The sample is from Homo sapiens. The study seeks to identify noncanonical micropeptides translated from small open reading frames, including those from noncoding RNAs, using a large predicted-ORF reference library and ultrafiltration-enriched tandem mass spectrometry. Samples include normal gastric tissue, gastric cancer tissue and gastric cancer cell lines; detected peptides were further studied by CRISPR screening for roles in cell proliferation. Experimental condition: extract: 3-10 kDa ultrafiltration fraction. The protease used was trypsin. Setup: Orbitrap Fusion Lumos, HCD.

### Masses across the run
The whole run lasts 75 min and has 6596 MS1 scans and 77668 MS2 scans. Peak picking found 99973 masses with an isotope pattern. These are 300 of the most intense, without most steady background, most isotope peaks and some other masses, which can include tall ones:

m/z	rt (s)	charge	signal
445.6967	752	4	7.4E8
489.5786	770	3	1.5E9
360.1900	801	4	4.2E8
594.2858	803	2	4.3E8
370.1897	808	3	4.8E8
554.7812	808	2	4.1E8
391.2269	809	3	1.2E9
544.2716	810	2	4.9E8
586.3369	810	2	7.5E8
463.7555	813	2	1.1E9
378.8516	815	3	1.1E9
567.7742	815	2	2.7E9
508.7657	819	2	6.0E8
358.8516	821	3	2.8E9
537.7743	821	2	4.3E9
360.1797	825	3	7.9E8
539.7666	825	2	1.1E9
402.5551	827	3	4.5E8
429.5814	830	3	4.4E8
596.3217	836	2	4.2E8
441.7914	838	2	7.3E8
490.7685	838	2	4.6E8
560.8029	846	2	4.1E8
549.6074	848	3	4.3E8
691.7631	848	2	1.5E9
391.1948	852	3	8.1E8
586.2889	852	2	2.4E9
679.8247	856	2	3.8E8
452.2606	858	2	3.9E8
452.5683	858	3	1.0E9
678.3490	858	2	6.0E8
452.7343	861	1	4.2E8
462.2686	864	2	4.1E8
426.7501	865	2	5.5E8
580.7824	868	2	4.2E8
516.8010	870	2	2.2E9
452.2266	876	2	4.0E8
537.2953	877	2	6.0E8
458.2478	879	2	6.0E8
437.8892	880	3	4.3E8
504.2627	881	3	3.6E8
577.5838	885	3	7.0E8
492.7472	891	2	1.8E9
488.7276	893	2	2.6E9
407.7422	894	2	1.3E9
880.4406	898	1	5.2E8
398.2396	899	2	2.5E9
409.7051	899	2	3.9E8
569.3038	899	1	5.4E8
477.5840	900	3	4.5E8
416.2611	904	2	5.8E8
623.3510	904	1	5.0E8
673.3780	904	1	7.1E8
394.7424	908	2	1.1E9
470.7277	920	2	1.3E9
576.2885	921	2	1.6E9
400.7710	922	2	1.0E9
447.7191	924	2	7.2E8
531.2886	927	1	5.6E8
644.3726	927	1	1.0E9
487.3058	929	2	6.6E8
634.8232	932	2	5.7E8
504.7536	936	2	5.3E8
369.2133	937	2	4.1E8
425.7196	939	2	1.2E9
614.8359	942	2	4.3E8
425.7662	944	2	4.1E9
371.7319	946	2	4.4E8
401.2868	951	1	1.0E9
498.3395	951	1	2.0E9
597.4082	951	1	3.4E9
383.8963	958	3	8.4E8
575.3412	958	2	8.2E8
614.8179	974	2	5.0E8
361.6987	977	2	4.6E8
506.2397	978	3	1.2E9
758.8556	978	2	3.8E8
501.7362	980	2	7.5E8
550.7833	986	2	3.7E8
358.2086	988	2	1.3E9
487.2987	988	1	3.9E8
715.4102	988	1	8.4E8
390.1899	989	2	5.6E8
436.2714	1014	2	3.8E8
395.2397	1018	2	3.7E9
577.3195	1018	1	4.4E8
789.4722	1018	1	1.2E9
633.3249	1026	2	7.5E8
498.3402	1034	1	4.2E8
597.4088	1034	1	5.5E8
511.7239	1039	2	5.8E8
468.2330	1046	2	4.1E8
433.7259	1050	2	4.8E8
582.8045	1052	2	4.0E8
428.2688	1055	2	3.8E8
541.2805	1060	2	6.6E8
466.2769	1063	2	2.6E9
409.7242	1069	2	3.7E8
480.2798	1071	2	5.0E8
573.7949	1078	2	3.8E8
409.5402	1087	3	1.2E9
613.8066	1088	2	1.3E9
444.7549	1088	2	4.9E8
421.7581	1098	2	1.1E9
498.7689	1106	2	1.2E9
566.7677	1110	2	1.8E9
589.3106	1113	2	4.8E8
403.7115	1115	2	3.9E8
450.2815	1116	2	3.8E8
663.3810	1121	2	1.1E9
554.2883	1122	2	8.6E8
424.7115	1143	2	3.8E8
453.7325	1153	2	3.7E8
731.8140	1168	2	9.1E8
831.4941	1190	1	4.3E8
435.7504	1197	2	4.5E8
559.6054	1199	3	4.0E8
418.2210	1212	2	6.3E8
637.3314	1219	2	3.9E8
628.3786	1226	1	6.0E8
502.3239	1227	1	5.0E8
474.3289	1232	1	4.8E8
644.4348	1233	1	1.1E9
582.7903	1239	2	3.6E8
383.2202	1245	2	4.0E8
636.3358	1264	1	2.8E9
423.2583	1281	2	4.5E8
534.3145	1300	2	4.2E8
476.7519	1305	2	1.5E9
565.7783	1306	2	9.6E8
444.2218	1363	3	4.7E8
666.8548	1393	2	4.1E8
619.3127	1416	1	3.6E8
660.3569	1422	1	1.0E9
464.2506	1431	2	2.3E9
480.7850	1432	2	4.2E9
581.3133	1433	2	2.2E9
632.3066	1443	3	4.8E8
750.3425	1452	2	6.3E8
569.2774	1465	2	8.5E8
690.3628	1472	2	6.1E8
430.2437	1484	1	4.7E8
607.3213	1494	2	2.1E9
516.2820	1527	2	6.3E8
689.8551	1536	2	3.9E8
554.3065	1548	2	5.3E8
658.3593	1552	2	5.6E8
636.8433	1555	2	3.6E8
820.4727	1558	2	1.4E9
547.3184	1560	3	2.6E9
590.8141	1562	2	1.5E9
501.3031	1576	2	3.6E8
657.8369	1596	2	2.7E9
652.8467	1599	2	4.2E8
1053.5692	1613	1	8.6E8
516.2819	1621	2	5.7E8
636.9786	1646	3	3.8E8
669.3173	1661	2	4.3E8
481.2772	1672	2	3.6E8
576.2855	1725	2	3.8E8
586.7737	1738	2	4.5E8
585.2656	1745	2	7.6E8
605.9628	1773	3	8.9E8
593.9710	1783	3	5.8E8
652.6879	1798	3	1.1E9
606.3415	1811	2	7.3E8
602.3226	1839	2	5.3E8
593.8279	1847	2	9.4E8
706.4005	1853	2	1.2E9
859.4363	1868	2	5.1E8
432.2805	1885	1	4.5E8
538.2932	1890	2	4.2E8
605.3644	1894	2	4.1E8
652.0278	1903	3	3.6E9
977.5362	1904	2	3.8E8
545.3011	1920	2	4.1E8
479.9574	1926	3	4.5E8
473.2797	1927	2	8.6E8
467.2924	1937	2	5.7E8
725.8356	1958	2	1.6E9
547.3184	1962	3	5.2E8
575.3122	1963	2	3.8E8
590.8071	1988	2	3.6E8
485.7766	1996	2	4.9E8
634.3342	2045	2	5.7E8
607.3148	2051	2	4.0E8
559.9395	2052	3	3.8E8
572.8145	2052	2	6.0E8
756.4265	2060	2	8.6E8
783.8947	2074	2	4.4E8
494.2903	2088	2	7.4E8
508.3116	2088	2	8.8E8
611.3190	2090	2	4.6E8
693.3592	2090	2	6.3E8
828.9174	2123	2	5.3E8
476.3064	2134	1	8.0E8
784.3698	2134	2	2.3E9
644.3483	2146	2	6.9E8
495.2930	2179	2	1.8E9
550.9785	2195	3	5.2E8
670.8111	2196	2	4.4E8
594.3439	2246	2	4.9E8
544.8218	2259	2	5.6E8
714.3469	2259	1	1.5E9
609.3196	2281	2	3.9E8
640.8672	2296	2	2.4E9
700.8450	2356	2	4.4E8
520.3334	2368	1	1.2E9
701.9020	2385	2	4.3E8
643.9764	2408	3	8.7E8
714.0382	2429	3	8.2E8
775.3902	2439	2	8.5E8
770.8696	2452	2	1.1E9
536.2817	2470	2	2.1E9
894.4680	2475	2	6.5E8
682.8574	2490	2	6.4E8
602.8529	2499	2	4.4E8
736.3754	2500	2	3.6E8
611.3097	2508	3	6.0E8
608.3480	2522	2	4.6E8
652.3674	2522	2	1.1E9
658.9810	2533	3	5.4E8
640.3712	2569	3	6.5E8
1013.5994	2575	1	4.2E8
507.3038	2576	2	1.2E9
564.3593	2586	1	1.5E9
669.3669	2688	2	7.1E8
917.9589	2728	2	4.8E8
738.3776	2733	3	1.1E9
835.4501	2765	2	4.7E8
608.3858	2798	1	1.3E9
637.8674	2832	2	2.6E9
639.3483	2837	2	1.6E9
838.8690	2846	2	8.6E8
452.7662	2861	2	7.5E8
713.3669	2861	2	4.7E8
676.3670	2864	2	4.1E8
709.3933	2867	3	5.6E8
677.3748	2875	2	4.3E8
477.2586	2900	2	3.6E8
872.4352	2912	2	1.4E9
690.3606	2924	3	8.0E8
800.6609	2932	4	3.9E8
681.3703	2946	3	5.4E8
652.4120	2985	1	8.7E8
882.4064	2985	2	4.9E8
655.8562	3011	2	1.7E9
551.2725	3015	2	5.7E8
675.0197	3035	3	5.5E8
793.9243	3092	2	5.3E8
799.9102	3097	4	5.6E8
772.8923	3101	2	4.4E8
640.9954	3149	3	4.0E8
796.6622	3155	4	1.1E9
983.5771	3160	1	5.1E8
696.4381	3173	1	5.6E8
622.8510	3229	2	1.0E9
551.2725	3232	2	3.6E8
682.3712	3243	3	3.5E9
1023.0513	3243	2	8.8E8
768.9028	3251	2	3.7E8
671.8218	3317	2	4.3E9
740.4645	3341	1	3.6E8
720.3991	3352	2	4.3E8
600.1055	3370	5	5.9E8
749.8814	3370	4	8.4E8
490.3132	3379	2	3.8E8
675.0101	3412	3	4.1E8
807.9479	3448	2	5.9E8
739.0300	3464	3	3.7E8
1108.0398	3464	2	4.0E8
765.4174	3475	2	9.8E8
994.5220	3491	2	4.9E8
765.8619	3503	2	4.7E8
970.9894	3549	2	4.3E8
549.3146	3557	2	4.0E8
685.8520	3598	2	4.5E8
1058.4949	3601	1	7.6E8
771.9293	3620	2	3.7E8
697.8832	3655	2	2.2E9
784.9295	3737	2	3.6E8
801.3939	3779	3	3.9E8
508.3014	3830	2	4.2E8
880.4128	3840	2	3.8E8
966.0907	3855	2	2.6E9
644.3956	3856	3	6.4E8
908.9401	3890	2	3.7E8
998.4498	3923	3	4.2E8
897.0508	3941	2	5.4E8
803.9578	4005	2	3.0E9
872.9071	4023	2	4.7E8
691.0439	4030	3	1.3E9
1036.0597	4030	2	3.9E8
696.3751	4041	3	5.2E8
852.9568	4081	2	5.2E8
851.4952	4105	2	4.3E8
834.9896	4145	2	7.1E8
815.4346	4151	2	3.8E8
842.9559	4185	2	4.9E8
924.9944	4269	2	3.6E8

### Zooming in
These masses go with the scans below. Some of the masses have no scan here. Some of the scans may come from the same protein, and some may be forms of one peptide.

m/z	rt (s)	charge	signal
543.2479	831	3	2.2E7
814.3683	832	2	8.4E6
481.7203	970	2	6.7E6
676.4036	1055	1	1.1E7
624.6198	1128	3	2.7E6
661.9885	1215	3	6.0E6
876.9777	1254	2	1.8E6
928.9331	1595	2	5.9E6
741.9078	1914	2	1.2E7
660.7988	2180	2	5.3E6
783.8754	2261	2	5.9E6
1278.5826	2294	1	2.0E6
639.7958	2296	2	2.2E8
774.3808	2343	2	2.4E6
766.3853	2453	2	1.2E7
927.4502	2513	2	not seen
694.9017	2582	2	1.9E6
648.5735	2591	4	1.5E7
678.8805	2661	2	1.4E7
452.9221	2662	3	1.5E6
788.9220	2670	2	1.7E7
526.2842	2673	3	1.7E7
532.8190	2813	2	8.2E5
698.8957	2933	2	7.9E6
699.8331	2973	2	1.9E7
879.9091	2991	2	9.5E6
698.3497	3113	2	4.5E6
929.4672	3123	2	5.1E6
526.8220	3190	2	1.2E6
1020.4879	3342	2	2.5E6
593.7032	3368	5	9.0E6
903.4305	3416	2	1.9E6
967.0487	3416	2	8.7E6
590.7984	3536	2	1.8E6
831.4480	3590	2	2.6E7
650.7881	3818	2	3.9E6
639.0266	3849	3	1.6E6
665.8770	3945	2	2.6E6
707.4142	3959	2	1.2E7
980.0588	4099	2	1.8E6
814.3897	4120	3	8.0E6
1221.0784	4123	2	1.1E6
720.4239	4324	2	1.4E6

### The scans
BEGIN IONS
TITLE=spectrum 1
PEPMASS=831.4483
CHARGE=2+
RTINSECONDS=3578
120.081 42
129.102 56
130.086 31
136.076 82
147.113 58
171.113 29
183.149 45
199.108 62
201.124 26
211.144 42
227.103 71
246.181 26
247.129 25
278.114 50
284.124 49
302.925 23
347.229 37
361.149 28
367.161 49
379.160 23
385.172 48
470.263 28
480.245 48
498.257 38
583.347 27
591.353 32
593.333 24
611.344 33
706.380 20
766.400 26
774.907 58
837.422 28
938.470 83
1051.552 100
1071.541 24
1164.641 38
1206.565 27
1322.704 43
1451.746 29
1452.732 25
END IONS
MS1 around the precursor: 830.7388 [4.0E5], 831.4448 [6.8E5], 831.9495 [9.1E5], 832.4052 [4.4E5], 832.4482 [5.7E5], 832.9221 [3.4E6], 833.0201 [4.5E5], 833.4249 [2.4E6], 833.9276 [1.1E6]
Ranked matches:
- IPEGTILTMDMLTVK [0.99]
Identified fragments: y1 147.11 | y2 246.18 | y3 347.23 | y5 591.35 | y6 706.38 | y7 837.42 | y8 938.47 | y9 1051.55 | y10 1164.64 | y12 1322.70 | y13 1451.75 | y14 2+ 774.91 | b2 211.14 | b5 498.26 | b6 611.34 | b10 1071.54 | y1-H2O 129.10 | y1-NH3 130.09 | b5-H2O 480.25 | b6-H2O 593.33 | a2 183.15 | a5 470.26 | a6 583.35 | int. PE-CO 199.11 | int. TV 201.12 | int. PE 227.10 | int. PEG 284.12 | int. PEGT 385.17

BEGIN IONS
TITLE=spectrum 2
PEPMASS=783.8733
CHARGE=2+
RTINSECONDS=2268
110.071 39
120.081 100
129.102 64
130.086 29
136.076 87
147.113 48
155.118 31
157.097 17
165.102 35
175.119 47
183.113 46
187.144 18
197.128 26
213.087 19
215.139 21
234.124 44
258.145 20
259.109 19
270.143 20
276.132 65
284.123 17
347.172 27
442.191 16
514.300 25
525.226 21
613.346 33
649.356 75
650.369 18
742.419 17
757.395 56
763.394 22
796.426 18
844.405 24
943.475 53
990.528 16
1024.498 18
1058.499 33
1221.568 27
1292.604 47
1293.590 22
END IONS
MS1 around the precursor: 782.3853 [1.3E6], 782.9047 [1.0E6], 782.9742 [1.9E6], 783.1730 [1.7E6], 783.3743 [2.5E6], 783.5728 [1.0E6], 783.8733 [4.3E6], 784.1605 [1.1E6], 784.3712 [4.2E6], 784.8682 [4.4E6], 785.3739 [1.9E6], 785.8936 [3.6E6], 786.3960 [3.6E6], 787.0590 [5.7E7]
Ranked matches:
- [Delta:H(2)C(2)]-VGSGDTNNFPYLEK [0.85]
- anything else [0.15]
Identified fragments: y1 147.11 | y5 649.36 | y6 796.43 | y8 1024.50 | b2 183.11 | b3 270.14 | b5 442.19 | y1-H2O 129.10 | y1-NH3 130.09 | y2-H2O 258.15 | b2-H2O 165.10 | b6-H2O 525.23 | a2 155.12 | imm F 120.08 | imm Y 136.08

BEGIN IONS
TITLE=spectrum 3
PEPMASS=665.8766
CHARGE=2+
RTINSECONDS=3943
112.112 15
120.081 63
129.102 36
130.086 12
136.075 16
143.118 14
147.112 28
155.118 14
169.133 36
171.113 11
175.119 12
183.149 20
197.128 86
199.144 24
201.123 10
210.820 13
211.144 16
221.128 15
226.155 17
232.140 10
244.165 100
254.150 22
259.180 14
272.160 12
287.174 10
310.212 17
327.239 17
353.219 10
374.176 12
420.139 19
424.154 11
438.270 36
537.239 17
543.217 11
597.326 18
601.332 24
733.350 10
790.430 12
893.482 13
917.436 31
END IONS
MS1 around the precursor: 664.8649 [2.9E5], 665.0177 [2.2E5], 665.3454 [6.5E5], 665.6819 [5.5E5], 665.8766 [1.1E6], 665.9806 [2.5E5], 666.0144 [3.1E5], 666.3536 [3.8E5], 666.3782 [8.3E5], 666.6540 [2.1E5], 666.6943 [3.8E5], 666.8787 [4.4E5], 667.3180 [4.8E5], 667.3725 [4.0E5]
Ranked matches:
- [Delta:H(2)C(2)]-LGLQYMELIPK [0.90]
Identified fragments: y1 147.11 | y2 244.17 | y7 893.48 | b2 197.13 | b3 310.21 | b4 438.27 | b5 601.33 | y1-H2O 129.10 | y1-NH3 130.09 | y2-H2O 226.16 | a1 112.11 | a2 169.13 | int. GL-CO 143.12 | int. GL 171.11 | int. IP-CO 183.15 | int. IP 211.14 | int. MEL 374.18 | int. YME 424.15 | int. YMEL 537.24 | imm Y 136.08

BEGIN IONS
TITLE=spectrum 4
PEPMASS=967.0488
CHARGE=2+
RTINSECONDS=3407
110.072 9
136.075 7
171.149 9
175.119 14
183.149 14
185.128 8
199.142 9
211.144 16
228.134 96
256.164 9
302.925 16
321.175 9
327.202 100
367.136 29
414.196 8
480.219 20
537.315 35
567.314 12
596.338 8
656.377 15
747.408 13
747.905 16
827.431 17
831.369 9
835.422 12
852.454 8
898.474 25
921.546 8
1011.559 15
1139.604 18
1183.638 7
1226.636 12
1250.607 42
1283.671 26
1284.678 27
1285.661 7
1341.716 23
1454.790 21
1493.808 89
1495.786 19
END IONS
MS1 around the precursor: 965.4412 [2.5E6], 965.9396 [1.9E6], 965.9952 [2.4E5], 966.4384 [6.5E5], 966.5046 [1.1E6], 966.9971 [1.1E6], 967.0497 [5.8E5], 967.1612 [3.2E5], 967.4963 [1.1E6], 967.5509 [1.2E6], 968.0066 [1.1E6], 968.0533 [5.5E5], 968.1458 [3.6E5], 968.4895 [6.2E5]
Ranked matches:
- INVLPLGSGAIAGNPLGVDR [0.99]
Identified fragments: y1 175.12 | y6 656.38 | y8 827.43 | y9 898.47 | y10 1011.56 | y14 1283.67 | y16 1493.81 | y16 2+ 747.41 | b2 228.13 | b3 327.20 | int. LP-CO 183.15 | int. AI 185.13 | int. LP 211.14 | int. AIA 256.16 | y16 2+ isotope 747.91 | y14 isotope 1284.68

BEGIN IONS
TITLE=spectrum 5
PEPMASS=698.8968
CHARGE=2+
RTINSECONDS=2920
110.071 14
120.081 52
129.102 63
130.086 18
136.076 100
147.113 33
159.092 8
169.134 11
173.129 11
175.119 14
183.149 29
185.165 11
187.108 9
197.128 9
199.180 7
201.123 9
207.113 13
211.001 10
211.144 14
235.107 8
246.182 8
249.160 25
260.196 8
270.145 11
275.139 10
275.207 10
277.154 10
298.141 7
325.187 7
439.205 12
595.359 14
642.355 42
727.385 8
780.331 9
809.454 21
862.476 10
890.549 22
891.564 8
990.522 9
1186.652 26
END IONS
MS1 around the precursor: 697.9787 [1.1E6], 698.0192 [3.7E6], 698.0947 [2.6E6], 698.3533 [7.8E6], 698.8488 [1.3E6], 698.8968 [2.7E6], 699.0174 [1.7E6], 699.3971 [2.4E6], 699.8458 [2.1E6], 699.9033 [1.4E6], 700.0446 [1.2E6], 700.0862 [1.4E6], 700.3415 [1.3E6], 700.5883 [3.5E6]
Ranked matches:
- LPPVQVAMDSLVK [0.99]
Identified fragments: y1 147.11 | y2 246.18 | y8 862.48 | y9 990.52 | y11 1186.65 | y12 2+ 642.36 | b2 211.14 | y1-H2O 129.10 | y1-NH3 130.09 | a2 183.15 | int. PVQ 325.19

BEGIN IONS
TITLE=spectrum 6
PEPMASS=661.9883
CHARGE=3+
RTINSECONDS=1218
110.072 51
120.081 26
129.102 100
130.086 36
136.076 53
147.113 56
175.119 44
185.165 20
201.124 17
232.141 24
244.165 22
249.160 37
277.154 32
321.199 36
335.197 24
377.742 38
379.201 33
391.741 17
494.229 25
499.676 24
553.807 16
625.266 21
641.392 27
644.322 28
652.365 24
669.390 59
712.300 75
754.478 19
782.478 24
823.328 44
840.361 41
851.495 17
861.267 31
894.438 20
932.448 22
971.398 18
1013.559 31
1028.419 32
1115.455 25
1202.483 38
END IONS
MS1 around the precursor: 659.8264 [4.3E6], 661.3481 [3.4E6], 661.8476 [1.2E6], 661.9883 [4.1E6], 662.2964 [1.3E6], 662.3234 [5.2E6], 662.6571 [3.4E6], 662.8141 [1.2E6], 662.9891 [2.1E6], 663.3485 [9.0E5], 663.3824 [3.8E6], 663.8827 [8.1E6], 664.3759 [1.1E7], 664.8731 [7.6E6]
Ranked matches:
- KGRPMVISSGMQSMDTMK [0.99]
Identified fragments: y1 147.11 | y3 379.20 | y4 494.23 | y5 625.27 | y6 712.30 | y7 840.36 | y8 971.40 | y9 1028.42 | y10 1115.46 | y11 1202.48 | b6 669.39 | b6 2+ 335.20 | b7 782.48 | b7 2+ 391.74 | b10 1013.56 | y1-H2O 129.10 | y1-NH3 130.09 | y7-NH3 823.33 | b6-NH3 652.37 | b8-H2O 851.50 | a6 641.39 | a7 754.48 | int. IS 201.12

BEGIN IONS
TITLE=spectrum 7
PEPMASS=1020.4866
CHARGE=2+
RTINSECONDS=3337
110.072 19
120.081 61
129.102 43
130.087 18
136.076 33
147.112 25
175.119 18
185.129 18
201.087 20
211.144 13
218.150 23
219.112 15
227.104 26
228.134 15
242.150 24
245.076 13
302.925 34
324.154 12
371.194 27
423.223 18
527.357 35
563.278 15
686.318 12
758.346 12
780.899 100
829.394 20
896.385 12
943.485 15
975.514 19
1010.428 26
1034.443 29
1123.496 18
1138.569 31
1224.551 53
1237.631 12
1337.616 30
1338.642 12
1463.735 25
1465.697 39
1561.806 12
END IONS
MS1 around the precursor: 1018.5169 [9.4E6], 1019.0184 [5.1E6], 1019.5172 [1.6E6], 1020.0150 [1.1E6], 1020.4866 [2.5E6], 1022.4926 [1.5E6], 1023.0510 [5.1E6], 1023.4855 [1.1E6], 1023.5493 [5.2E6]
Ranked matches:
- AELNFGAITLNSMDATSER [0.99]
Identified fragments: y1 175.12 | y5 563.28 | y8 896.39 | y9 1010.43 | y10 1123.50 | y11 1224.55 | y12 1337.62 | y14 1465.70 | b2 201.09 | b7-NH3 686.32 | int. GAI 242.15 | imm F 120.08

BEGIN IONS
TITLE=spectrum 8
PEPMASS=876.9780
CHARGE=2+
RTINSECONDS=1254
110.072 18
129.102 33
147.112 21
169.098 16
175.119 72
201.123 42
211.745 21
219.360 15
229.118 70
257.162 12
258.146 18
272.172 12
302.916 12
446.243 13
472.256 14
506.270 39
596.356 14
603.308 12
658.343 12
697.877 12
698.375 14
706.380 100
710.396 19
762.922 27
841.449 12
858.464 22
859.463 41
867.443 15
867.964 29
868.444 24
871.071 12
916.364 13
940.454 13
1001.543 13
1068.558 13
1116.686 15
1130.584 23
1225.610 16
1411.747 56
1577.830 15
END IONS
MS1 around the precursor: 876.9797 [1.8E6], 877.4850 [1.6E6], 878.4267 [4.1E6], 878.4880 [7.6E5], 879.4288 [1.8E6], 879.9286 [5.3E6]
Ranked matches:
- EVLPALENNKEQIQK [0.90]
Identified fragments: y1 147.11 | y8 1001.54 | y9 1130.58 | y12 1411.75 | y12 2+ 706.38 | y13 2+ 762.92 | b2 229.12 | y1-H2O 129.10 | y2-H2O 257.16 | y2-NH3 258.15 | a2 201.12 | p-H2O 2+ 867.96 | int. PA 169.10

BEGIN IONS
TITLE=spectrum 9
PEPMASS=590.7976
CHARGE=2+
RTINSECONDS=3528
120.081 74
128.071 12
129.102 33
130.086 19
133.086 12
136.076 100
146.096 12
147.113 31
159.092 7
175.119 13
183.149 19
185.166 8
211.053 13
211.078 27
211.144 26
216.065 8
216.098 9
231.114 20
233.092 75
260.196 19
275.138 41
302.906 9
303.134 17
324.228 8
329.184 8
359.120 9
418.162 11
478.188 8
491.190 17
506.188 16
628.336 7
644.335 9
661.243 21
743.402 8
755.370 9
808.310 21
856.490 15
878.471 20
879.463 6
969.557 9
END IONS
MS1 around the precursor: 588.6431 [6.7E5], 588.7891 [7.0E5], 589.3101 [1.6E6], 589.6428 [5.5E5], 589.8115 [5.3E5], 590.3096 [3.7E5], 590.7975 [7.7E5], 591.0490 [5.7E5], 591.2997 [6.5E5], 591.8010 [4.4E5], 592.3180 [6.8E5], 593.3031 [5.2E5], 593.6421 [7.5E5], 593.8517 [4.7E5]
Ranked matches:
- [Delta:H(2)C(2)]-FEDENFILK [0.85]
- anything else [0.15]
Identified fragments: y1 147.11 | y2 260.20 | y7 878.47 | b2 303.13 | b3 418.16 | b5 661.24 | b6 808.31 | y1-H2O 129.10 | y1-NH3 130.09 | a1 146.10 | a2 275.14 | int. DEN 359.12 | int. DENF 506.19 | imm F 120.08

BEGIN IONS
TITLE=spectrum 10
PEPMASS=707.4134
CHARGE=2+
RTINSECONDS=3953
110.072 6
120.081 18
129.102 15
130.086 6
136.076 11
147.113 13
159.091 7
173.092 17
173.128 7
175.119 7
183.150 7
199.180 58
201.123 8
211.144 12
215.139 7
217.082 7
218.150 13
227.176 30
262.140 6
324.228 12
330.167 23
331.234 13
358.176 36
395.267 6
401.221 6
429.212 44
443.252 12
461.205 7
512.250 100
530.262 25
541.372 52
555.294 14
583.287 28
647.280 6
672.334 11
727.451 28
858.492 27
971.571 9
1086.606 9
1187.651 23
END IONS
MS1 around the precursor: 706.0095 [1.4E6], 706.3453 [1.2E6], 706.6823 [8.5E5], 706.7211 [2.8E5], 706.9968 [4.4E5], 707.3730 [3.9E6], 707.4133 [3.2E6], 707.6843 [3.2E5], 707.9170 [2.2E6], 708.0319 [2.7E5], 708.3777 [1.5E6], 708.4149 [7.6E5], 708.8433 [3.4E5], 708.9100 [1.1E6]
Ranked matches:
- ILTDIMWPIIAK [0.99]
Identified fragments: y1 147.11 | y2 218.15 | y3 331.23 | y5 541.37 | y6 727.45 | y7 858.49 | y8 971.57 | y9 1086.61 | y10 1187.65 | b2 227.18 | b4 443.25 | y1-H2O 129.10 | y1-NH3 130.09 | y2-NH3 201.12 | a2 199.18 | int. PI-CO 183.15 | int. PI 211.14 | int. LT 215.14 | int. TD 217.08 | int. PII 324.23 | int. LTD 330.17 | int. PIIA 395.27 | int. TDIM 461.21 | imm W 159.09

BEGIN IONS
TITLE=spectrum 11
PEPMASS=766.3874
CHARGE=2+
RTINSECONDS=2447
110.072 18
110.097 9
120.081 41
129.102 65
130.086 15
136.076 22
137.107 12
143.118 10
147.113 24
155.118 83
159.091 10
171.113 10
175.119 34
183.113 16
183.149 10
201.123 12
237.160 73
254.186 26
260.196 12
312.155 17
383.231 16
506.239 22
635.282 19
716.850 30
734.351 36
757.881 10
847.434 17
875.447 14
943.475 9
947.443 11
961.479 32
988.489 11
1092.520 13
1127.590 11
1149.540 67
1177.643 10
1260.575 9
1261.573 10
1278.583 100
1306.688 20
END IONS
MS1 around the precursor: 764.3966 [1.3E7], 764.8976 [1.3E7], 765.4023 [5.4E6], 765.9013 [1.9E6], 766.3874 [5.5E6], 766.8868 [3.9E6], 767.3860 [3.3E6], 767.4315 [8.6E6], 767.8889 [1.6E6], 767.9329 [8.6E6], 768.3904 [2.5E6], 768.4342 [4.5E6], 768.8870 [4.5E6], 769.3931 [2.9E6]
Ranked matches:
- [Delta:H(2)C(2)]-VKEGMNIVEAMER [0.45]
- anything else [0.55]
Identified fragments: y1 175.12 | y4 506.24 | y5 635.28 | y6 734.35 | y7 847.43 | y8 961.48 | y9 1092.52 | y10 1149.54 | y11 1278.58 | b2 254.19 | b3 383.23 | y8-H2O 943.48 | y11-H2O 1260.58 | b2-NH3 237.16 | y11-H2O isotope 1261.57

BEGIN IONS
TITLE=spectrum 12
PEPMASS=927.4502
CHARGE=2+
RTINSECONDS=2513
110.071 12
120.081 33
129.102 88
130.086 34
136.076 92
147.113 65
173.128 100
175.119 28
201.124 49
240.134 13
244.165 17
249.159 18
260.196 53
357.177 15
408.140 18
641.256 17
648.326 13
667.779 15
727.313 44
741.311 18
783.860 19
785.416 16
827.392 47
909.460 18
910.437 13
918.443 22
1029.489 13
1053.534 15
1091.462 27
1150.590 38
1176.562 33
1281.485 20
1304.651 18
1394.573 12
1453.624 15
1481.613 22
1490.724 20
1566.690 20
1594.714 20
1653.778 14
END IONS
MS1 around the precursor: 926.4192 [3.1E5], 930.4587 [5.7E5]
Compared with scan 9, this peptide measures about 673.31 Da heavier. The peaks in common include that scan's y1 and y2. Shifted by that mass: that scan's b3 to 1091.46 (b9 here), b6 to 1481.61 (b12 here).
Ranked matches:
- SIYGEKFEDENFILK, carrying a sodium ion in place of a proton (+21.982 Da) at an undetermined site [0.90]
Identified fragments: y1 147.11 | y2 260.20 | y8 1029.49 | y9 1176.56 | y10 1304.65 | y12 1490.72 | y13 1653.78 | y13 2+ 827.39 | b2 201.12 | b9 1091.46 | b11 2+ 667.78 | b12 1481.61 | b12 2+ 741.31 | b13 1594.71 | y1-H2O 129.10 | y1-NH3 130.09 | a2 173.13 | a12 1453.62 | p-H2O 2+ 918.44 | imm F 120.08 | imm Y 136.08

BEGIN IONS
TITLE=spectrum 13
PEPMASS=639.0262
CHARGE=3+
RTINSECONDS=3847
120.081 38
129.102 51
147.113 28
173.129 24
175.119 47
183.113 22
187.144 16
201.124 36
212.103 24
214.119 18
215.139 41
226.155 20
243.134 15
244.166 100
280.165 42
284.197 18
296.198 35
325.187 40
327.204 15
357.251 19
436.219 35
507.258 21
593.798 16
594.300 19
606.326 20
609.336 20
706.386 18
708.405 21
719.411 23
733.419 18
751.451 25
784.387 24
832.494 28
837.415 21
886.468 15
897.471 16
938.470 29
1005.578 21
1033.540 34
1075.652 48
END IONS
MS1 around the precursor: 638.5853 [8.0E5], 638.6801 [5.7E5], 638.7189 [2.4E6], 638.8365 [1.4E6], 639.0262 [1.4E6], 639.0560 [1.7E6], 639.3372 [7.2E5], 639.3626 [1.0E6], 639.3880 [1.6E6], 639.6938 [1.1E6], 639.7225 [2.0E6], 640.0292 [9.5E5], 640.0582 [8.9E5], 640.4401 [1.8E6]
Ranked matches:
- [Delta:H(2)C(2)]-VKIPEGTILTMDMLTVK [0.35]
- anything else [0.65]
Identified fragments: y1 147.11 | y6 706.39 | y7 837.42 | y8 938.47 | y1-H2O 129.10 | y9-H2O 1033.54 | b7-H2O 733.42

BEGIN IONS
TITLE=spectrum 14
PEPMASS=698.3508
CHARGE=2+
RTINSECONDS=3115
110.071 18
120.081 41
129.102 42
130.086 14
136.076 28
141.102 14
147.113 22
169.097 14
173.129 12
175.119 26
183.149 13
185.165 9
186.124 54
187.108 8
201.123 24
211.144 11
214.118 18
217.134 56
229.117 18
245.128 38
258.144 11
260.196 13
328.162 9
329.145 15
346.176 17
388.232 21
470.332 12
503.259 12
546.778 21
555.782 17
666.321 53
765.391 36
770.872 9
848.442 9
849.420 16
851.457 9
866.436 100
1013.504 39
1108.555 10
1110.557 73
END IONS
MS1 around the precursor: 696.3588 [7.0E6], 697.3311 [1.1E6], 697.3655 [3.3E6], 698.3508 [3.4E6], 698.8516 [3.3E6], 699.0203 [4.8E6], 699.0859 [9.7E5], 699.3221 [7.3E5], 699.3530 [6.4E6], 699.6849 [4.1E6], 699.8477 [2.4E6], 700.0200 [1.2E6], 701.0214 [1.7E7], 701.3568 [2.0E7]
Ranked matches:
- N[Deamidated]GIPFTVYDNVR [0.95]
Identified fragments: y1 175.12 | y3 388.23 | y4 503.26 | y5 666.32 | y6 765.39 | y7 866.44 | y8 1013.50 | y9 1110.56 | y9 2+ 555.78 | y9-H2O 2+ 546.78 | a3 258.14 | int. TV-CO 173.13 | int. IP-CO 183.15 | int. NV-CO 186.12 | int. TV 201.12 | int. IP 211.14 | int. NV 214.12 | int. PF-CO 217.13 | int. PF 245.13 | int. DNV 329.15 | int. PFT 346.18 | imm F 120.08 | imm Y 136.08

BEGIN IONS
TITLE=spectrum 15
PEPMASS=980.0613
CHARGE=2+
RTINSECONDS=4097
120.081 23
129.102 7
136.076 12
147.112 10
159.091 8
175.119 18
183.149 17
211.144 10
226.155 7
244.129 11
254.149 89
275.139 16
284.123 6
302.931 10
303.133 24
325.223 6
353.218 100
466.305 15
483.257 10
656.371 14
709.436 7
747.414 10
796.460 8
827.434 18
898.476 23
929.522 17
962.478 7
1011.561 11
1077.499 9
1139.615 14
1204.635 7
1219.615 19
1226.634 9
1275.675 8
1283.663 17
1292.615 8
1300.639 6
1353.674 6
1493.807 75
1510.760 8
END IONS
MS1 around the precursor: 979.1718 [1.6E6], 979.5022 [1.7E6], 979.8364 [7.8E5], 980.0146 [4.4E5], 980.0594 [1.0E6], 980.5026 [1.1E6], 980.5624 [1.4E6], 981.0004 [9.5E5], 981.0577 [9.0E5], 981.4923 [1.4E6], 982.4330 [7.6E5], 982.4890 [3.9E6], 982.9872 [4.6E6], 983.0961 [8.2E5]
Compared with scan 4, this peptide measures about 26.02 Da heavier. Shared peaks include that scan's y1, y6, y8, y9, y10, y14, y16 and y16 2+. Shifted by that mass: scan 4's b3 to 353.22.
Ranked matches:
- [Delta:H(2)C(2)]-INVLPLGSGAIAGNPLGVDR [0.85]
- anything else [0.15]
Identified fragments: y1 175.12 | y6 656.37 | y8 827.43 | y9 898.48 | y10 1011.56 | y12 1139.62 | y13 1226.63 | y14 1283.66 | y16 1493.81 | y16 2+ 747.41 | b2 254.15 | b3 353.22 | b4 466.31 | a2 226.16 | a3 325.22 | int. LP-CO 183.15 | int. LP 211.14 | int. PLGSGA 483.26

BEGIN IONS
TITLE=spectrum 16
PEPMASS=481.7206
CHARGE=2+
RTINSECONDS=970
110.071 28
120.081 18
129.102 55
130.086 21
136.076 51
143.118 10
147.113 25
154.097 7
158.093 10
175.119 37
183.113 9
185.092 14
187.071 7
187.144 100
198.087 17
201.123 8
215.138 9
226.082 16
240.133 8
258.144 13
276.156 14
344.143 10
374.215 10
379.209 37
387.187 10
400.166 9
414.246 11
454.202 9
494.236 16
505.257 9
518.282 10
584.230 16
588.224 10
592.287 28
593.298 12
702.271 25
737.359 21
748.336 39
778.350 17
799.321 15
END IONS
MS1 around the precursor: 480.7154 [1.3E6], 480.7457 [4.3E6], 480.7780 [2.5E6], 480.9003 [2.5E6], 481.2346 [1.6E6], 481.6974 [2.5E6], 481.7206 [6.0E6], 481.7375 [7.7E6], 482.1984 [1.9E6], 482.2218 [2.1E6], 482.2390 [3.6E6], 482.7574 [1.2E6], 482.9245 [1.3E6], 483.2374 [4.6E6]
Ranked matches:
- [Acetyl]-AAGESMAQR [0.99]
Identified fragments: y1 175.12 | y3 374.22 | y4 505.26 | y5 592.29 | y7 778.35 | b2 185.09 | y1-NH3 158.09

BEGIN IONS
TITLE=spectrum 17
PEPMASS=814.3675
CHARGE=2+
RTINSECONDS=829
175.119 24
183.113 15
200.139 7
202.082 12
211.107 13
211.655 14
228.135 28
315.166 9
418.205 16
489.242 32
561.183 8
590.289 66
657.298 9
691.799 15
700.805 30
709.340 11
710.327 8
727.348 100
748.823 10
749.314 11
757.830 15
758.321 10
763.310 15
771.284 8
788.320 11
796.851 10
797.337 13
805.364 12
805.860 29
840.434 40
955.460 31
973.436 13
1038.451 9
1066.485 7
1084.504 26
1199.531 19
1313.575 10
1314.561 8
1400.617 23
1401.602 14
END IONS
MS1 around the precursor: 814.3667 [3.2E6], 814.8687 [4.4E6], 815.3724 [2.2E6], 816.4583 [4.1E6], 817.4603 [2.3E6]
Ranked matches:
- LNSNDEDIHTANER [0.99]
Identified fragments: y1 175.12 | y3 418.21 | y4 489.24 | y5 590.29 | y6 727.35 | y7 840.43 | y8 955.46 | y9 1084.50 | y10 1199.53 | y11 1313.58 | y11 2+ 657.30 | y12 1400.62 | y12 2+ 700.81 | y13 2+ 757.83 | b2 228.14 | b3 315.17 | b9 1038.45 | y6-H2O 709.34 | y6-NH3 710.33 | y9-H2O 1066.49 | y12-H2O 2+ 691.80 | y13-H2O 2+ 748.82 | y13-NH3 2+ 749.31 | b2-NH3 211.11 | b7-NH3 771.28 | a2 200.14 | p-H2O 2+ 805.36 | p-NH3 2+ 805.86 | int. NS 202.08

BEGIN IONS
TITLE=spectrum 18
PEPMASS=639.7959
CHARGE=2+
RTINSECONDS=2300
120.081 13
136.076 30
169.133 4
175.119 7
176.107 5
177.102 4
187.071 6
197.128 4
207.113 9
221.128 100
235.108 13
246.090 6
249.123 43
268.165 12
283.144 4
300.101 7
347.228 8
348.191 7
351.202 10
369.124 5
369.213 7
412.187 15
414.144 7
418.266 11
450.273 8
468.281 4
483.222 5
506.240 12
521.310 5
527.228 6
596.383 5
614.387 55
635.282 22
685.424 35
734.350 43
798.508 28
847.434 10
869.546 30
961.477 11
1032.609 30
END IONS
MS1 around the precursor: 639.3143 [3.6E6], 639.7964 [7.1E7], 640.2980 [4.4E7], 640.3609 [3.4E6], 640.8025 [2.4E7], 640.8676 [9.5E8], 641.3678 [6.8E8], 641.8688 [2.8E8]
Ranked matches:
- EGMNIVEAMER [0.99]
Identified fragments: y1 175.12 | y4 506.24 | y5 635.28 | y6 734.35 | y7 847.43 | y8 961.48 | b2 187.07 | b3-H2O 300.10 | b4-H2O 414.14 | b5-H2O 527.23

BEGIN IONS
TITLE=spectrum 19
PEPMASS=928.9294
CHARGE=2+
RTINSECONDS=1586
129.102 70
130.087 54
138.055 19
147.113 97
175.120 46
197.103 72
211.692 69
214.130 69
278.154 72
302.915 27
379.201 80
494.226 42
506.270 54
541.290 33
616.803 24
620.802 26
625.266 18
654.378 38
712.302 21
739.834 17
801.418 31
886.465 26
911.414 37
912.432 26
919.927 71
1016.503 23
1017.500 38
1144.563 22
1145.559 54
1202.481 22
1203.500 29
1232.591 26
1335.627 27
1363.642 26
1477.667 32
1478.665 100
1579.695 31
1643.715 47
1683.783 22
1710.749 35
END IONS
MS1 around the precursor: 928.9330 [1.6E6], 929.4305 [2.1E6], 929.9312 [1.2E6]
Relative to scan 6, the neutral mass is about 127.10 Da lighter. Shared peaks include scan 6's y1, y3, y4, y5 and y6.
Ranked matches:
- GRPMVISSGMQ[Deamidated]SMDTMK [0.80]
- GRPMVISSGMQSMDTMK via the M+1 peak [0.20]
Identified fragments, taking the likeliest candidate: y1 147.11 | y2 278.15 | y3 379.20 | y4 494.23 | y5 625.27 | y6 712.30 | y15 1643.72 | b2 214.13 | b5 541.29 | b6 654.38 | b10 1016.50 | b11 1145.56 | b12 1232.59 | b12 2+ 616.80 | b13 1363.64 | b14 1478.67 | b14 2+ 739.83 | b15 1579.70 | b16 1710.75 | y1-H2O 129.10 | y1-NH3 130.09 | b2-NH3 197.10 | a13 1335.63 | p-H2O 2+ 919.93

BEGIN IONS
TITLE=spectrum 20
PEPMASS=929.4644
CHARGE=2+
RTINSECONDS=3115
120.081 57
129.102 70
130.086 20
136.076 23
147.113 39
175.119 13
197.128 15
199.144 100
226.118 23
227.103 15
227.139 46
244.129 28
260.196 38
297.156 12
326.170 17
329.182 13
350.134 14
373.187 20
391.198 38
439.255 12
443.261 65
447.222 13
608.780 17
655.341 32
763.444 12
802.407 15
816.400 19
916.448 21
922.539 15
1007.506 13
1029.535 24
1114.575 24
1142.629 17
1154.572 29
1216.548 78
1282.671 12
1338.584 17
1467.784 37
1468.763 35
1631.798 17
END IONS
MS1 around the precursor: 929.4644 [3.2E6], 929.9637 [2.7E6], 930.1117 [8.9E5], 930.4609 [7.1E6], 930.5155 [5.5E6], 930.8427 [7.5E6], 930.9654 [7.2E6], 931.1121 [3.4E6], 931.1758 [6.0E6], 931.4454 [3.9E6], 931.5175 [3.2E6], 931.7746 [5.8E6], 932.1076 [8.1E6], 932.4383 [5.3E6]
Compared with scan 9, the neutral mass is about 677.33 Da heavier. Recurring here: that scan's y1 and y2. Shifted by that mass: scan 9's b5 to 1338.58 (b11 here).
Ranked matches:
- [Delta:H(2)C(2)]-SIYGEKFEDENFILK [0.75]
- anything else [0.25]
Identified fragments: y1 147.11 | y2 260.20 | y8 1007.51 | y9 1154.57 | y10 1282.67 | y13 1631.80 | y13 2+ 816.40 | b2 227.14 | b4 447.22 | b11 1338.58 | y1-H2O 129.10 | y1-NH3 130.09 | a2 199.14 | int. YGE 350.13 | imm F 120.08 | imm Y 136.08

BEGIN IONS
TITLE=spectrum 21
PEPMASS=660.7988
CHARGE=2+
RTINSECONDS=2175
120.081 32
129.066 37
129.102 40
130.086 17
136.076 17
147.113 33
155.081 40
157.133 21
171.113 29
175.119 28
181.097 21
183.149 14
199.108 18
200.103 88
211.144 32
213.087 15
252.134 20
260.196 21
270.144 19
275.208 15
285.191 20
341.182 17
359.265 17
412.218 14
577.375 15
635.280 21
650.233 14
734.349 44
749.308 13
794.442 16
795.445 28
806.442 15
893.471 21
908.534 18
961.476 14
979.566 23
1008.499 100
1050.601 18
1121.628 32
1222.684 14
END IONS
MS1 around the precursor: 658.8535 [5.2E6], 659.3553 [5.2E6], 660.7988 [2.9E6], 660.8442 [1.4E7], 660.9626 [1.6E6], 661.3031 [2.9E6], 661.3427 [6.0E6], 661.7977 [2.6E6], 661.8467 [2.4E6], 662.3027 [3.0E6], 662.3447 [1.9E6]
Ranked matches:
- [Delta:H(2)C(2)]-EGM[Oxidation]NIVEAMER [0.40]
- anything else [0.60]
Identified fragments: y1 175.12 | y5 635.28 | y6 734.35 | y8 961.48 | b2 213.09

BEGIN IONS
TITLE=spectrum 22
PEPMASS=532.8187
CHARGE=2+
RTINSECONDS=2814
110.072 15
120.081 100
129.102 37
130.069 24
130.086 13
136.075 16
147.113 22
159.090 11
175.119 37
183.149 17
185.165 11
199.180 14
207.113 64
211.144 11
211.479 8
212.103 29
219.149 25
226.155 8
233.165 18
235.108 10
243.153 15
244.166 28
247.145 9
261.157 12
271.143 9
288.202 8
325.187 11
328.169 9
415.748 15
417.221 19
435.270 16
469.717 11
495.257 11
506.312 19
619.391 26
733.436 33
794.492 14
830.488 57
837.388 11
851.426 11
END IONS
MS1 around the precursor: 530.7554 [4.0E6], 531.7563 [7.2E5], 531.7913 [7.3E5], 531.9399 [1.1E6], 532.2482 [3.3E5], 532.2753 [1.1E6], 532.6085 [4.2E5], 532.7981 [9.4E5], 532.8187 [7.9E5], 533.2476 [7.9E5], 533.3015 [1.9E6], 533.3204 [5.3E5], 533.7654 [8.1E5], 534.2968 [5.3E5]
Ranked matches: unassigned

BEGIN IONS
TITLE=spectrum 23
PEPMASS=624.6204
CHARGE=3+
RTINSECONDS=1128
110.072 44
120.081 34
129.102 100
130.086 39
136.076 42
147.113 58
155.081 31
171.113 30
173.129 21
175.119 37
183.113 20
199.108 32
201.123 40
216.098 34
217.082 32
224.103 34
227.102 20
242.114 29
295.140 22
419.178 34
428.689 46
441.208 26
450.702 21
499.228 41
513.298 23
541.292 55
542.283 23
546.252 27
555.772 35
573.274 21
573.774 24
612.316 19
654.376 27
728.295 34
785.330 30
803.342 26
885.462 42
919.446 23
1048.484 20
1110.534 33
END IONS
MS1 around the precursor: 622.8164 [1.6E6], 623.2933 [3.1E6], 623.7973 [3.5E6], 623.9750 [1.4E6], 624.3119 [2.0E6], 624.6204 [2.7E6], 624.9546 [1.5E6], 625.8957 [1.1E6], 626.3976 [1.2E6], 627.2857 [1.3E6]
Ranked matches:
- GRPMVISSGMQSM[Oxidation]DTMK [0.70]
- GRPMVISSGMQSMDTM[Oxidation]K [0.20]
Identified fragments, taking the likeliest candidate: y1 147.11 | y6 728.30 | b5 541.29 | b6 654.38 | b9 885.46 | y1-H2O 129.10 | y1-NH3 130.09 | a5 513.30

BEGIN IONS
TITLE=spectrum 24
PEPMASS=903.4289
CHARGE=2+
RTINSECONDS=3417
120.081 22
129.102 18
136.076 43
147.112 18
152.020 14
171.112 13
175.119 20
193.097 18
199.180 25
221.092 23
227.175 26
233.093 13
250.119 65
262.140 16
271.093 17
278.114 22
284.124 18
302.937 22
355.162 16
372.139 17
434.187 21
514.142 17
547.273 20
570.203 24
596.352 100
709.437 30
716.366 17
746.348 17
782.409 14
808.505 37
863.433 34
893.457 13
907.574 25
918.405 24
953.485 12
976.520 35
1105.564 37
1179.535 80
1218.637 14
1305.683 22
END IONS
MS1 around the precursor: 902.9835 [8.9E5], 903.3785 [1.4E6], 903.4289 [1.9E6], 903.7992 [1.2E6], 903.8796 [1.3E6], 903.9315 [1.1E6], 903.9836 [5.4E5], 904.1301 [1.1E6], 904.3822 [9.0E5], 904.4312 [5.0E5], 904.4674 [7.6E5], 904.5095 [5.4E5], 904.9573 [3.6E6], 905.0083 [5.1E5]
Ranked matches:
- [Delta:H(2)C(2)]-EDTESLEIFQNEVAR [0.75]
- anything else [0.25]
Identified fragments: y1 175.12 | y6 716.37 | y7 863.43 | y8 976.52 | y9 1105.56 | y10 1218.64 | y11 1305.68 | b2 271.09 | b3 372.14 | b5-H2O 570.20 | imm F 120.08

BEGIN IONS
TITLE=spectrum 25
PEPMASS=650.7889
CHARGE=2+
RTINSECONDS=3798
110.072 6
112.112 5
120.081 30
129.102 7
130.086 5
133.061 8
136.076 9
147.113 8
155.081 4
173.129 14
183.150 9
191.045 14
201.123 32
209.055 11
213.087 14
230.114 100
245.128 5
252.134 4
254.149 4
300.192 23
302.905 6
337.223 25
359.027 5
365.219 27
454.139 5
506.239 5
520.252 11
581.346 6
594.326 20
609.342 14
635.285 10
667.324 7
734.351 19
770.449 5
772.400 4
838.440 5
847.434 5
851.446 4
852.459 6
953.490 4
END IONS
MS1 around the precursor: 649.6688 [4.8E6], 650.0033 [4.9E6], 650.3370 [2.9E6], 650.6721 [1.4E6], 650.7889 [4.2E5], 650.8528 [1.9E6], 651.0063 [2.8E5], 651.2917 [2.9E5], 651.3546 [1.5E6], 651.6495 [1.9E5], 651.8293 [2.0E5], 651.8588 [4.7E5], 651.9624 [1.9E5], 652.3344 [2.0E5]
Ranked matches:
- EGMNIVEAMER + a sodium ion in place of a proton (+21.982 Da) (site open) [0.40]
- anything else [0.60]
Identified fragments: y4 506.24 | y5 635.29 | y6 734.35 | y7 847.43 | b2 209.06 | b4 454.14 | b2-H2O 191.05

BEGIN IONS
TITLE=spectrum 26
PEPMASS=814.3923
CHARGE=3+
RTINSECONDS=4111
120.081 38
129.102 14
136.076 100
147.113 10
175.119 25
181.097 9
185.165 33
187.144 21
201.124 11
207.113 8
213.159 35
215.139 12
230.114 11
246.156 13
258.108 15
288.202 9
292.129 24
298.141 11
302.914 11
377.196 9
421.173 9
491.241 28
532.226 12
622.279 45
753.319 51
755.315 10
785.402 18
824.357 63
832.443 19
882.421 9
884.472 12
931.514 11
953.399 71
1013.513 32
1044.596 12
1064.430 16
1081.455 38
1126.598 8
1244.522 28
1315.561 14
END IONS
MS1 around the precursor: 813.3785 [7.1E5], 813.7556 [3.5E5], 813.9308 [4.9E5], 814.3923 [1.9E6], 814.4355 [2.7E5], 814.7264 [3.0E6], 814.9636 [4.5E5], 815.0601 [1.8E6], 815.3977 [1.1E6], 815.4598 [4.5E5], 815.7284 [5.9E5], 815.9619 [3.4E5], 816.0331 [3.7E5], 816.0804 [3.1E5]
Ranked matches:
- LVVTQEDVELAYQEAMMNMAR [0.99]
Identified fragments: y1 175.12 | y2 246.16 | y3 377.20 | y4 491.24 | y5 622.28 | y6 753.32 | y7 824.36 | y8 953.40 | y9 1081.46 | y10 1244.52 | y11 1315.56 | b2 213.16 | b7 785.40 | b8 884.47 | b9 1013.51 | b10 1126.60 | y9-NH3 1064.43 | y9-H2O 2+ 532.23 | a2 185.17 | int. VT 201.12 | int. TQ 230.11 | int. QE 258.11 | int. YQ 292.13 | int. YQE 421.17 | imm Y 136.08

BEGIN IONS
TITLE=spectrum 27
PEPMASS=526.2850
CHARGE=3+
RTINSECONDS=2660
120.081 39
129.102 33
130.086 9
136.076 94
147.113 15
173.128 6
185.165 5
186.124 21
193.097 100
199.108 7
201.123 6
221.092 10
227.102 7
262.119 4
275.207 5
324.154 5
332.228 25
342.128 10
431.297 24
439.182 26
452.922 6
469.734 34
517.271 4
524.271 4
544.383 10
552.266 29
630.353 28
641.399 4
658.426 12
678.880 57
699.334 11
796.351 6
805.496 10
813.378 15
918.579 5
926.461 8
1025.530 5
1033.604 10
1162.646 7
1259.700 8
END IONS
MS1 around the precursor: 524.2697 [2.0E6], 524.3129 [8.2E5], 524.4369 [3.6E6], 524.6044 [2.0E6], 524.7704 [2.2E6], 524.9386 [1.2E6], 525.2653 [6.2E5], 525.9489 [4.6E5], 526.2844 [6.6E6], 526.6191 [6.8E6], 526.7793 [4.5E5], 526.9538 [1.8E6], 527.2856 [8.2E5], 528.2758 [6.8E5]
Ranked matches:
- GYPPEDIFNLVGKK [0.99]
Identified fragments: y1 147.11 | y2 275.21 | y3 332.23 | y4 431.30 | y5 544.38 | y6 658.43 | y7 805.50 | y8 918.58 | y9 1033.60 | y10 1162.65 | y11 1259.70 | y11 2+ 630.35 | y12 2+ 678.88 | y12 3+ 452.92 | b2 221.09 | y1-H2O 129.10 | y1-NH3 130.09 | y6-NH3 641.40 | a2 193.10 | int. GK 186.12 | int. PE-CO 199.11 | int. PE 227.10 | int. FN 262.12 | int. PPE 324.15 | int. PED 342.13 | int. PPED 439.18 | int. PPEDI 552.27 | int. PPEDIF 699.33 | imm F 120.08 | imm Y 136.08

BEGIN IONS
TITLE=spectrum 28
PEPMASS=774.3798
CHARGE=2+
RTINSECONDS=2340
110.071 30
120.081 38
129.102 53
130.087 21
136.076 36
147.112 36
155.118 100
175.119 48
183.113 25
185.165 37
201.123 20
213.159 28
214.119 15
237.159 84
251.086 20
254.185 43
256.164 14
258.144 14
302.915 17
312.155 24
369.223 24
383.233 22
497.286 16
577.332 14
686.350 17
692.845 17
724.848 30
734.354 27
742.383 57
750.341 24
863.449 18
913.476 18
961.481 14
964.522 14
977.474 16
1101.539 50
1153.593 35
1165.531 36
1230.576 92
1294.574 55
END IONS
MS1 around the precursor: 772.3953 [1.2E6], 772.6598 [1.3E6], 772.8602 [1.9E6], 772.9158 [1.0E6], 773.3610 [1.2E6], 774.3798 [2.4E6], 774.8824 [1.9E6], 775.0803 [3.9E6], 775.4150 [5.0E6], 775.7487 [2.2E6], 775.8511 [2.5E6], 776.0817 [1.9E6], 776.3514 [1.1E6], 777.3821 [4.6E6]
Ranked matches:
- [Delta:H(2)C(2)]-VKEGM[Oxidation]NIVEAMER [0.45]
- [Delta:H(2)C(2)]-VKEGMNIVEAM[Oxidation]ER [0.30]
- anything else [0.25]
Identified fragments, taking the likeliest candidate: y1 175.12 | y6 734.35 | y8 961.48 | y10 1165.53 | y11 1294.57 | b2 254.19 | b3 383.23 | b8 913.48 | y10-CH4SO 1101.54 | y11-CH4SO 1230.58 | b2-NH3 237.16 | p-CH4SO 2+ 742.38

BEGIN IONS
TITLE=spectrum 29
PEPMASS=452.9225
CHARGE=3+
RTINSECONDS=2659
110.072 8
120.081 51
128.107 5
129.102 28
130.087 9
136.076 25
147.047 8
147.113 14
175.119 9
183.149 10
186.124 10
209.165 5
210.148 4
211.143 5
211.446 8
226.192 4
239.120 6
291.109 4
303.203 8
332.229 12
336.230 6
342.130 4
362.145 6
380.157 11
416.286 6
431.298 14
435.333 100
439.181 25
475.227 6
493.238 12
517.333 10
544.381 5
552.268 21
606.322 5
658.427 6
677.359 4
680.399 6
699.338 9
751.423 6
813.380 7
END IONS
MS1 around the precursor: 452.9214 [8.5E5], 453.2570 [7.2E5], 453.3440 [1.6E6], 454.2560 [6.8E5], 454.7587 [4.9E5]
Compared with scan 27, this peptide measures about 220.09 Da lighter. Shared peaks include scan 27's y1, y3, y4, y5 and y6.
Ranked matches:
- PPEDIFNLVGKK [0.99]
Identified fragments: y1 147.11 | y3 332.23 | y4 431.30 | y5 544.38 | y6 658.43 | b4 439.18 | b5 552.27 | b6 699.34 | b7 813.38 | y1-H2O 129.10 | y1-NH3 130.09 | int. PED 342.13 | imm F 120.08

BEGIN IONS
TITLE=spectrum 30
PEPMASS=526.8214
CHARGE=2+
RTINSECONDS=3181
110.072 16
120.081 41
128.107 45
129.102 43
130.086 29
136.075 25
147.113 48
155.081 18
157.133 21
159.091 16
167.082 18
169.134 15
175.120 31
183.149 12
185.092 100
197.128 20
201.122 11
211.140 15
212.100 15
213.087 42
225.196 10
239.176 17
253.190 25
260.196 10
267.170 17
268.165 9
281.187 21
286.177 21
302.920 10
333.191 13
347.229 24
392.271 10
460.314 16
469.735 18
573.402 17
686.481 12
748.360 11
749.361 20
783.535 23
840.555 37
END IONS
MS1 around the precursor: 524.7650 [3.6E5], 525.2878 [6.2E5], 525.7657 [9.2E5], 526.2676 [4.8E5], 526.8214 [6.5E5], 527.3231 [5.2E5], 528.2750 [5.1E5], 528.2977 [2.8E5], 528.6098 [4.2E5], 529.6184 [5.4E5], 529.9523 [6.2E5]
Ranked matches:
- [Delta:H(2)C(2)]-DAGPLLISLK [0.80]
- anything else [0.20]
Identified fragments: y1 147.11 | y2 260.20 | y3 347.23 | y4 460.31 | y5 573.40 | y6 686.48 | y7 783.54 | y7 2+ 392.27 | y8 840.56 | b2 213.09 | y1-H2O 129.10 | y1-NH3 130.09 | a2 185.09 | int. GPL 268.17

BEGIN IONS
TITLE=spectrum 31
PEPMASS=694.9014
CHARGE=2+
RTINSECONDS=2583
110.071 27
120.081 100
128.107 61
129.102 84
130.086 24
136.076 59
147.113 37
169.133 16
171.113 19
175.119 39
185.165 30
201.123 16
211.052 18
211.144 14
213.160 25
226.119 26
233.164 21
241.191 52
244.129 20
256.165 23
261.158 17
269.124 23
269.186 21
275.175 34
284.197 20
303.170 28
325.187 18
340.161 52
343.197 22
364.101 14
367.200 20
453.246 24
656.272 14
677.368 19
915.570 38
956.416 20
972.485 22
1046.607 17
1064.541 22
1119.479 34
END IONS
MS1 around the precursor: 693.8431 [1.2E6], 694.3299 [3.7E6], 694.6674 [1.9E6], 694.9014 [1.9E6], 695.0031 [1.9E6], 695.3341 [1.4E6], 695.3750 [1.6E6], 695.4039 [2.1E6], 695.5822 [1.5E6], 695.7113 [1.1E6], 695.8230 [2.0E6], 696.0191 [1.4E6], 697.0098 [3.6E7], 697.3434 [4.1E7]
Ranked matches:
- DKVMPLIIQGFK [0.90]
Identified fragments: y1 147.11 | y8 915.57 | y9 1046.61 | b2 244.13 | b3 343.20 | y1-H2O 129.10 | y1-NH3 130.09 | b2-H2O 226.12 | b3-H2O 325.19 | imm F 120.08

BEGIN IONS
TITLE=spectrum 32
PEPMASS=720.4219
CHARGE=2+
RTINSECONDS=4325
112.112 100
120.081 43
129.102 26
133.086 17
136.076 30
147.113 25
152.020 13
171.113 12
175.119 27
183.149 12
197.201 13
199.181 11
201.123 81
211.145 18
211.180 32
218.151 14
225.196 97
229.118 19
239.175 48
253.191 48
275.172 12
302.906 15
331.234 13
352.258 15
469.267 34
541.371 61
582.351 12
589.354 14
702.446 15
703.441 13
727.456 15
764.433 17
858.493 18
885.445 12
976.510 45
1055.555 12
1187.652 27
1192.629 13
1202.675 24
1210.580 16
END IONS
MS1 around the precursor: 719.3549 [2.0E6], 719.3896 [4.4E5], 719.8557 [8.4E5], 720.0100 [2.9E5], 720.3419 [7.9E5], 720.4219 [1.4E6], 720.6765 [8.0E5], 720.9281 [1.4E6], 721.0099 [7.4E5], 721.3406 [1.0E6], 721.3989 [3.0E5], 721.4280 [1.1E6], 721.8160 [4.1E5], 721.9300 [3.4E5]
Against scan 10, the neutral mass is about 26.02 Da heavier. Recurring here: that scan's y1, y2, y3, y5, y6, y7 and y10. Shifted by that mass: scan 10's b2 to 253.19, b4 to 469.27.
Ranked matches:
- [Delta:H(2)C(2)]-ILTDIMWPIIAK [0.85]
- anything else [0.15]
Identified fragments: y1 147.11 | y2 218.15 | y3 331.23 | y5 541.37 | y6 727.46 | y7 858.49 | y10 1187.65 | b2 253.19 | b4 469.27 | b5 582.35 | y1-H2O 129.10 | y2-NH3 201.12 | a1 112.11 | a2 225.20 | int. PI-CO 183.15 | int. PI 211.15 | int. DI 229.12

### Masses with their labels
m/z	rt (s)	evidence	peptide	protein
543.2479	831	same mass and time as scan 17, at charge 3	LNSNDEDIHTANER	ASL
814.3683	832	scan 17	LNSNDEDIHTANER	ASL
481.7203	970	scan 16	[Acetyl]-AAGESMAQR	REXO2
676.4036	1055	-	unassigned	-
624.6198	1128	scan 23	GRPMVISSGMQSM[Oxidation]DTMK (site uncertain)	NANS
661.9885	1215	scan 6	KGRPMVISSGMQSMDTMK	NANS
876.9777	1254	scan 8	EVLPALENNKEQIQK	PFDN2
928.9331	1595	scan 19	GRPMVISSGMQ[Deamidated]SMDTMK (uncertain)	NANS
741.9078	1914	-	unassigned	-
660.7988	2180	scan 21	[Delta:H(2)C(2)]-EGM[Oxidation]NIVEAMER (only a guess)	PPIA, if the peptide is right
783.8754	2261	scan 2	[Delta:H(2)C(2)]-VGSGDTNNFPYLEK	NANS
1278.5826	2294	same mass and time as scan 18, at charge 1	EGMNIVEAMER	PPIA
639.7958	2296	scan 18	EGMNIVEAMER	PPIA
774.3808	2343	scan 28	[Delta:H(2)C(2)]-VKEGM[Oxidation]NIVEAMER (only a guess)	PPIA, if the peptide is right
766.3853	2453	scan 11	[Delta:H(2)C(2)]-VKEGMNIVEAMER (only a guess)	PPIA, if the peptide is right
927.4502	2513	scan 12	SIYGEKFEDENFILK + a sodium ion in place of a proton (+21.982 Da) (site open)	PPIA
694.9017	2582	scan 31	DKVMPLIIQGFK	SEPHS1
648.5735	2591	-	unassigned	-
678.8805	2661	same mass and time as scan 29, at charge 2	PPEDIFNLVGKK	NANS
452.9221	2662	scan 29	PPEDIFNLVGKK	NANS
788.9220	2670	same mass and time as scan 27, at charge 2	GYPPEDIFNLVGKK	NANS
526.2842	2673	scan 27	GYPPEDIFNLVGKK	NANS
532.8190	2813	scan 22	unassigned	-
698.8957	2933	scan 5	LPPVQVAMDSLVK	ADHFE1
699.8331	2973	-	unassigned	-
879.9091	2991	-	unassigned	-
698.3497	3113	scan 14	N[Deamidated]GIPFTVYDNVR	ADHFE1
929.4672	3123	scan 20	[Delta:H(2)C(2)]-SIYGEKFEDENFILK (uncertain)	PPIA, if the peptide is right
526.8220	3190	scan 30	[Delta:H(2)C(2)]-DAGPLLISLK (uncertain)	CORO1A, if the peptide is right
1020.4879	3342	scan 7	AELNFGAITLNSMDATSER	ASL
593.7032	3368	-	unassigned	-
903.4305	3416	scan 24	[Delta:H(2)C(2)]-EDTESLEIFQNEVAR (uncertain)	ERP44, if the peptide is right
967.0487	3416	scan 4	INVLPLGSGAIAGNPLGVDR	ASL
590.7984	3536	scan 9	[Delta:H(2)C(2)]-FEDENFILK	PPIA
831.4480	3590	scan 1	IPEGTILTMDMLTVK	NANS
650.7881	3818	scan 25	EGMNIVEAMER + a sodium ion in place of a proton (+21.982 Da) (site open) (only a guess)	PPIA, if the peptide is right
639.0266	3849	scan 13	[Delta:H(2)C(2)]-VKIPEGTILTMDMLTVK (only a guess)	NANS, if the peptide is right
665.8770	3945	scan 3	[Delta:H(2)C(2)]-LGLQYMELIPK	LMCD1
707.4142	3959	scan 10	ILTDIMWPIIAK	COASY
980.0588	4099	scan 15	[Delta:H(2)C(2)]-INVLPLGSGAIAGNPLGVDR	ASL
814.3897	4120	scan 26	LVVTQEDVELAYQEAMMNMAR	SEPHS1
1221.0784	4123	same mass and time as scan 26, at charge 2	LVVTQEDVELAYQEAMMNMAR	SEPHS1
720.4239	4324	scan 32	[Delta:H(2)C(2)]-ILTDIMWPIIAK	COASY

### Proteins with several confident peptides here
- Scans 1, 2, 6, 19, 23, 27 and 29: 6 peptides of N-acetylneuraminate-9-phosphate synthase (NANS, Q9NR45). These scans cover residues 132-145, 149-166, 301-315 and 321-334 of its 359 residues. Scan 13 may belong here too.
- Scans 4, 7, 15 and 17: 3 peptides of Argininosuccinate lyase (ASL, P04424). These scans cover residues 81-94, 194-213 and 218-236 of its 464 residues.
- Scans 5 and 14: 2 peptides of Hydroxyacid-oxoacid transhydrogenase, mitochondrial (ADHFE1, Q8IWW8). These scans cover residues 87-111 of its 467 residues.
- Scans 9, 12 and 18: 3 peptides of Peptidyl-prolyl cis-trans isomerase A (PPIA, P62937). These scans cover residues 77-91 and 134-144 of its 165 residues. Scans 11, 20, 21, 25 and 28 may belong here too.
- Scans 26 and 31: 2 peptides of Selenide, water dikinase 1 (SEPHS1, P49903). These scans cover residues 138-149 and 226-246 of its 392 residues.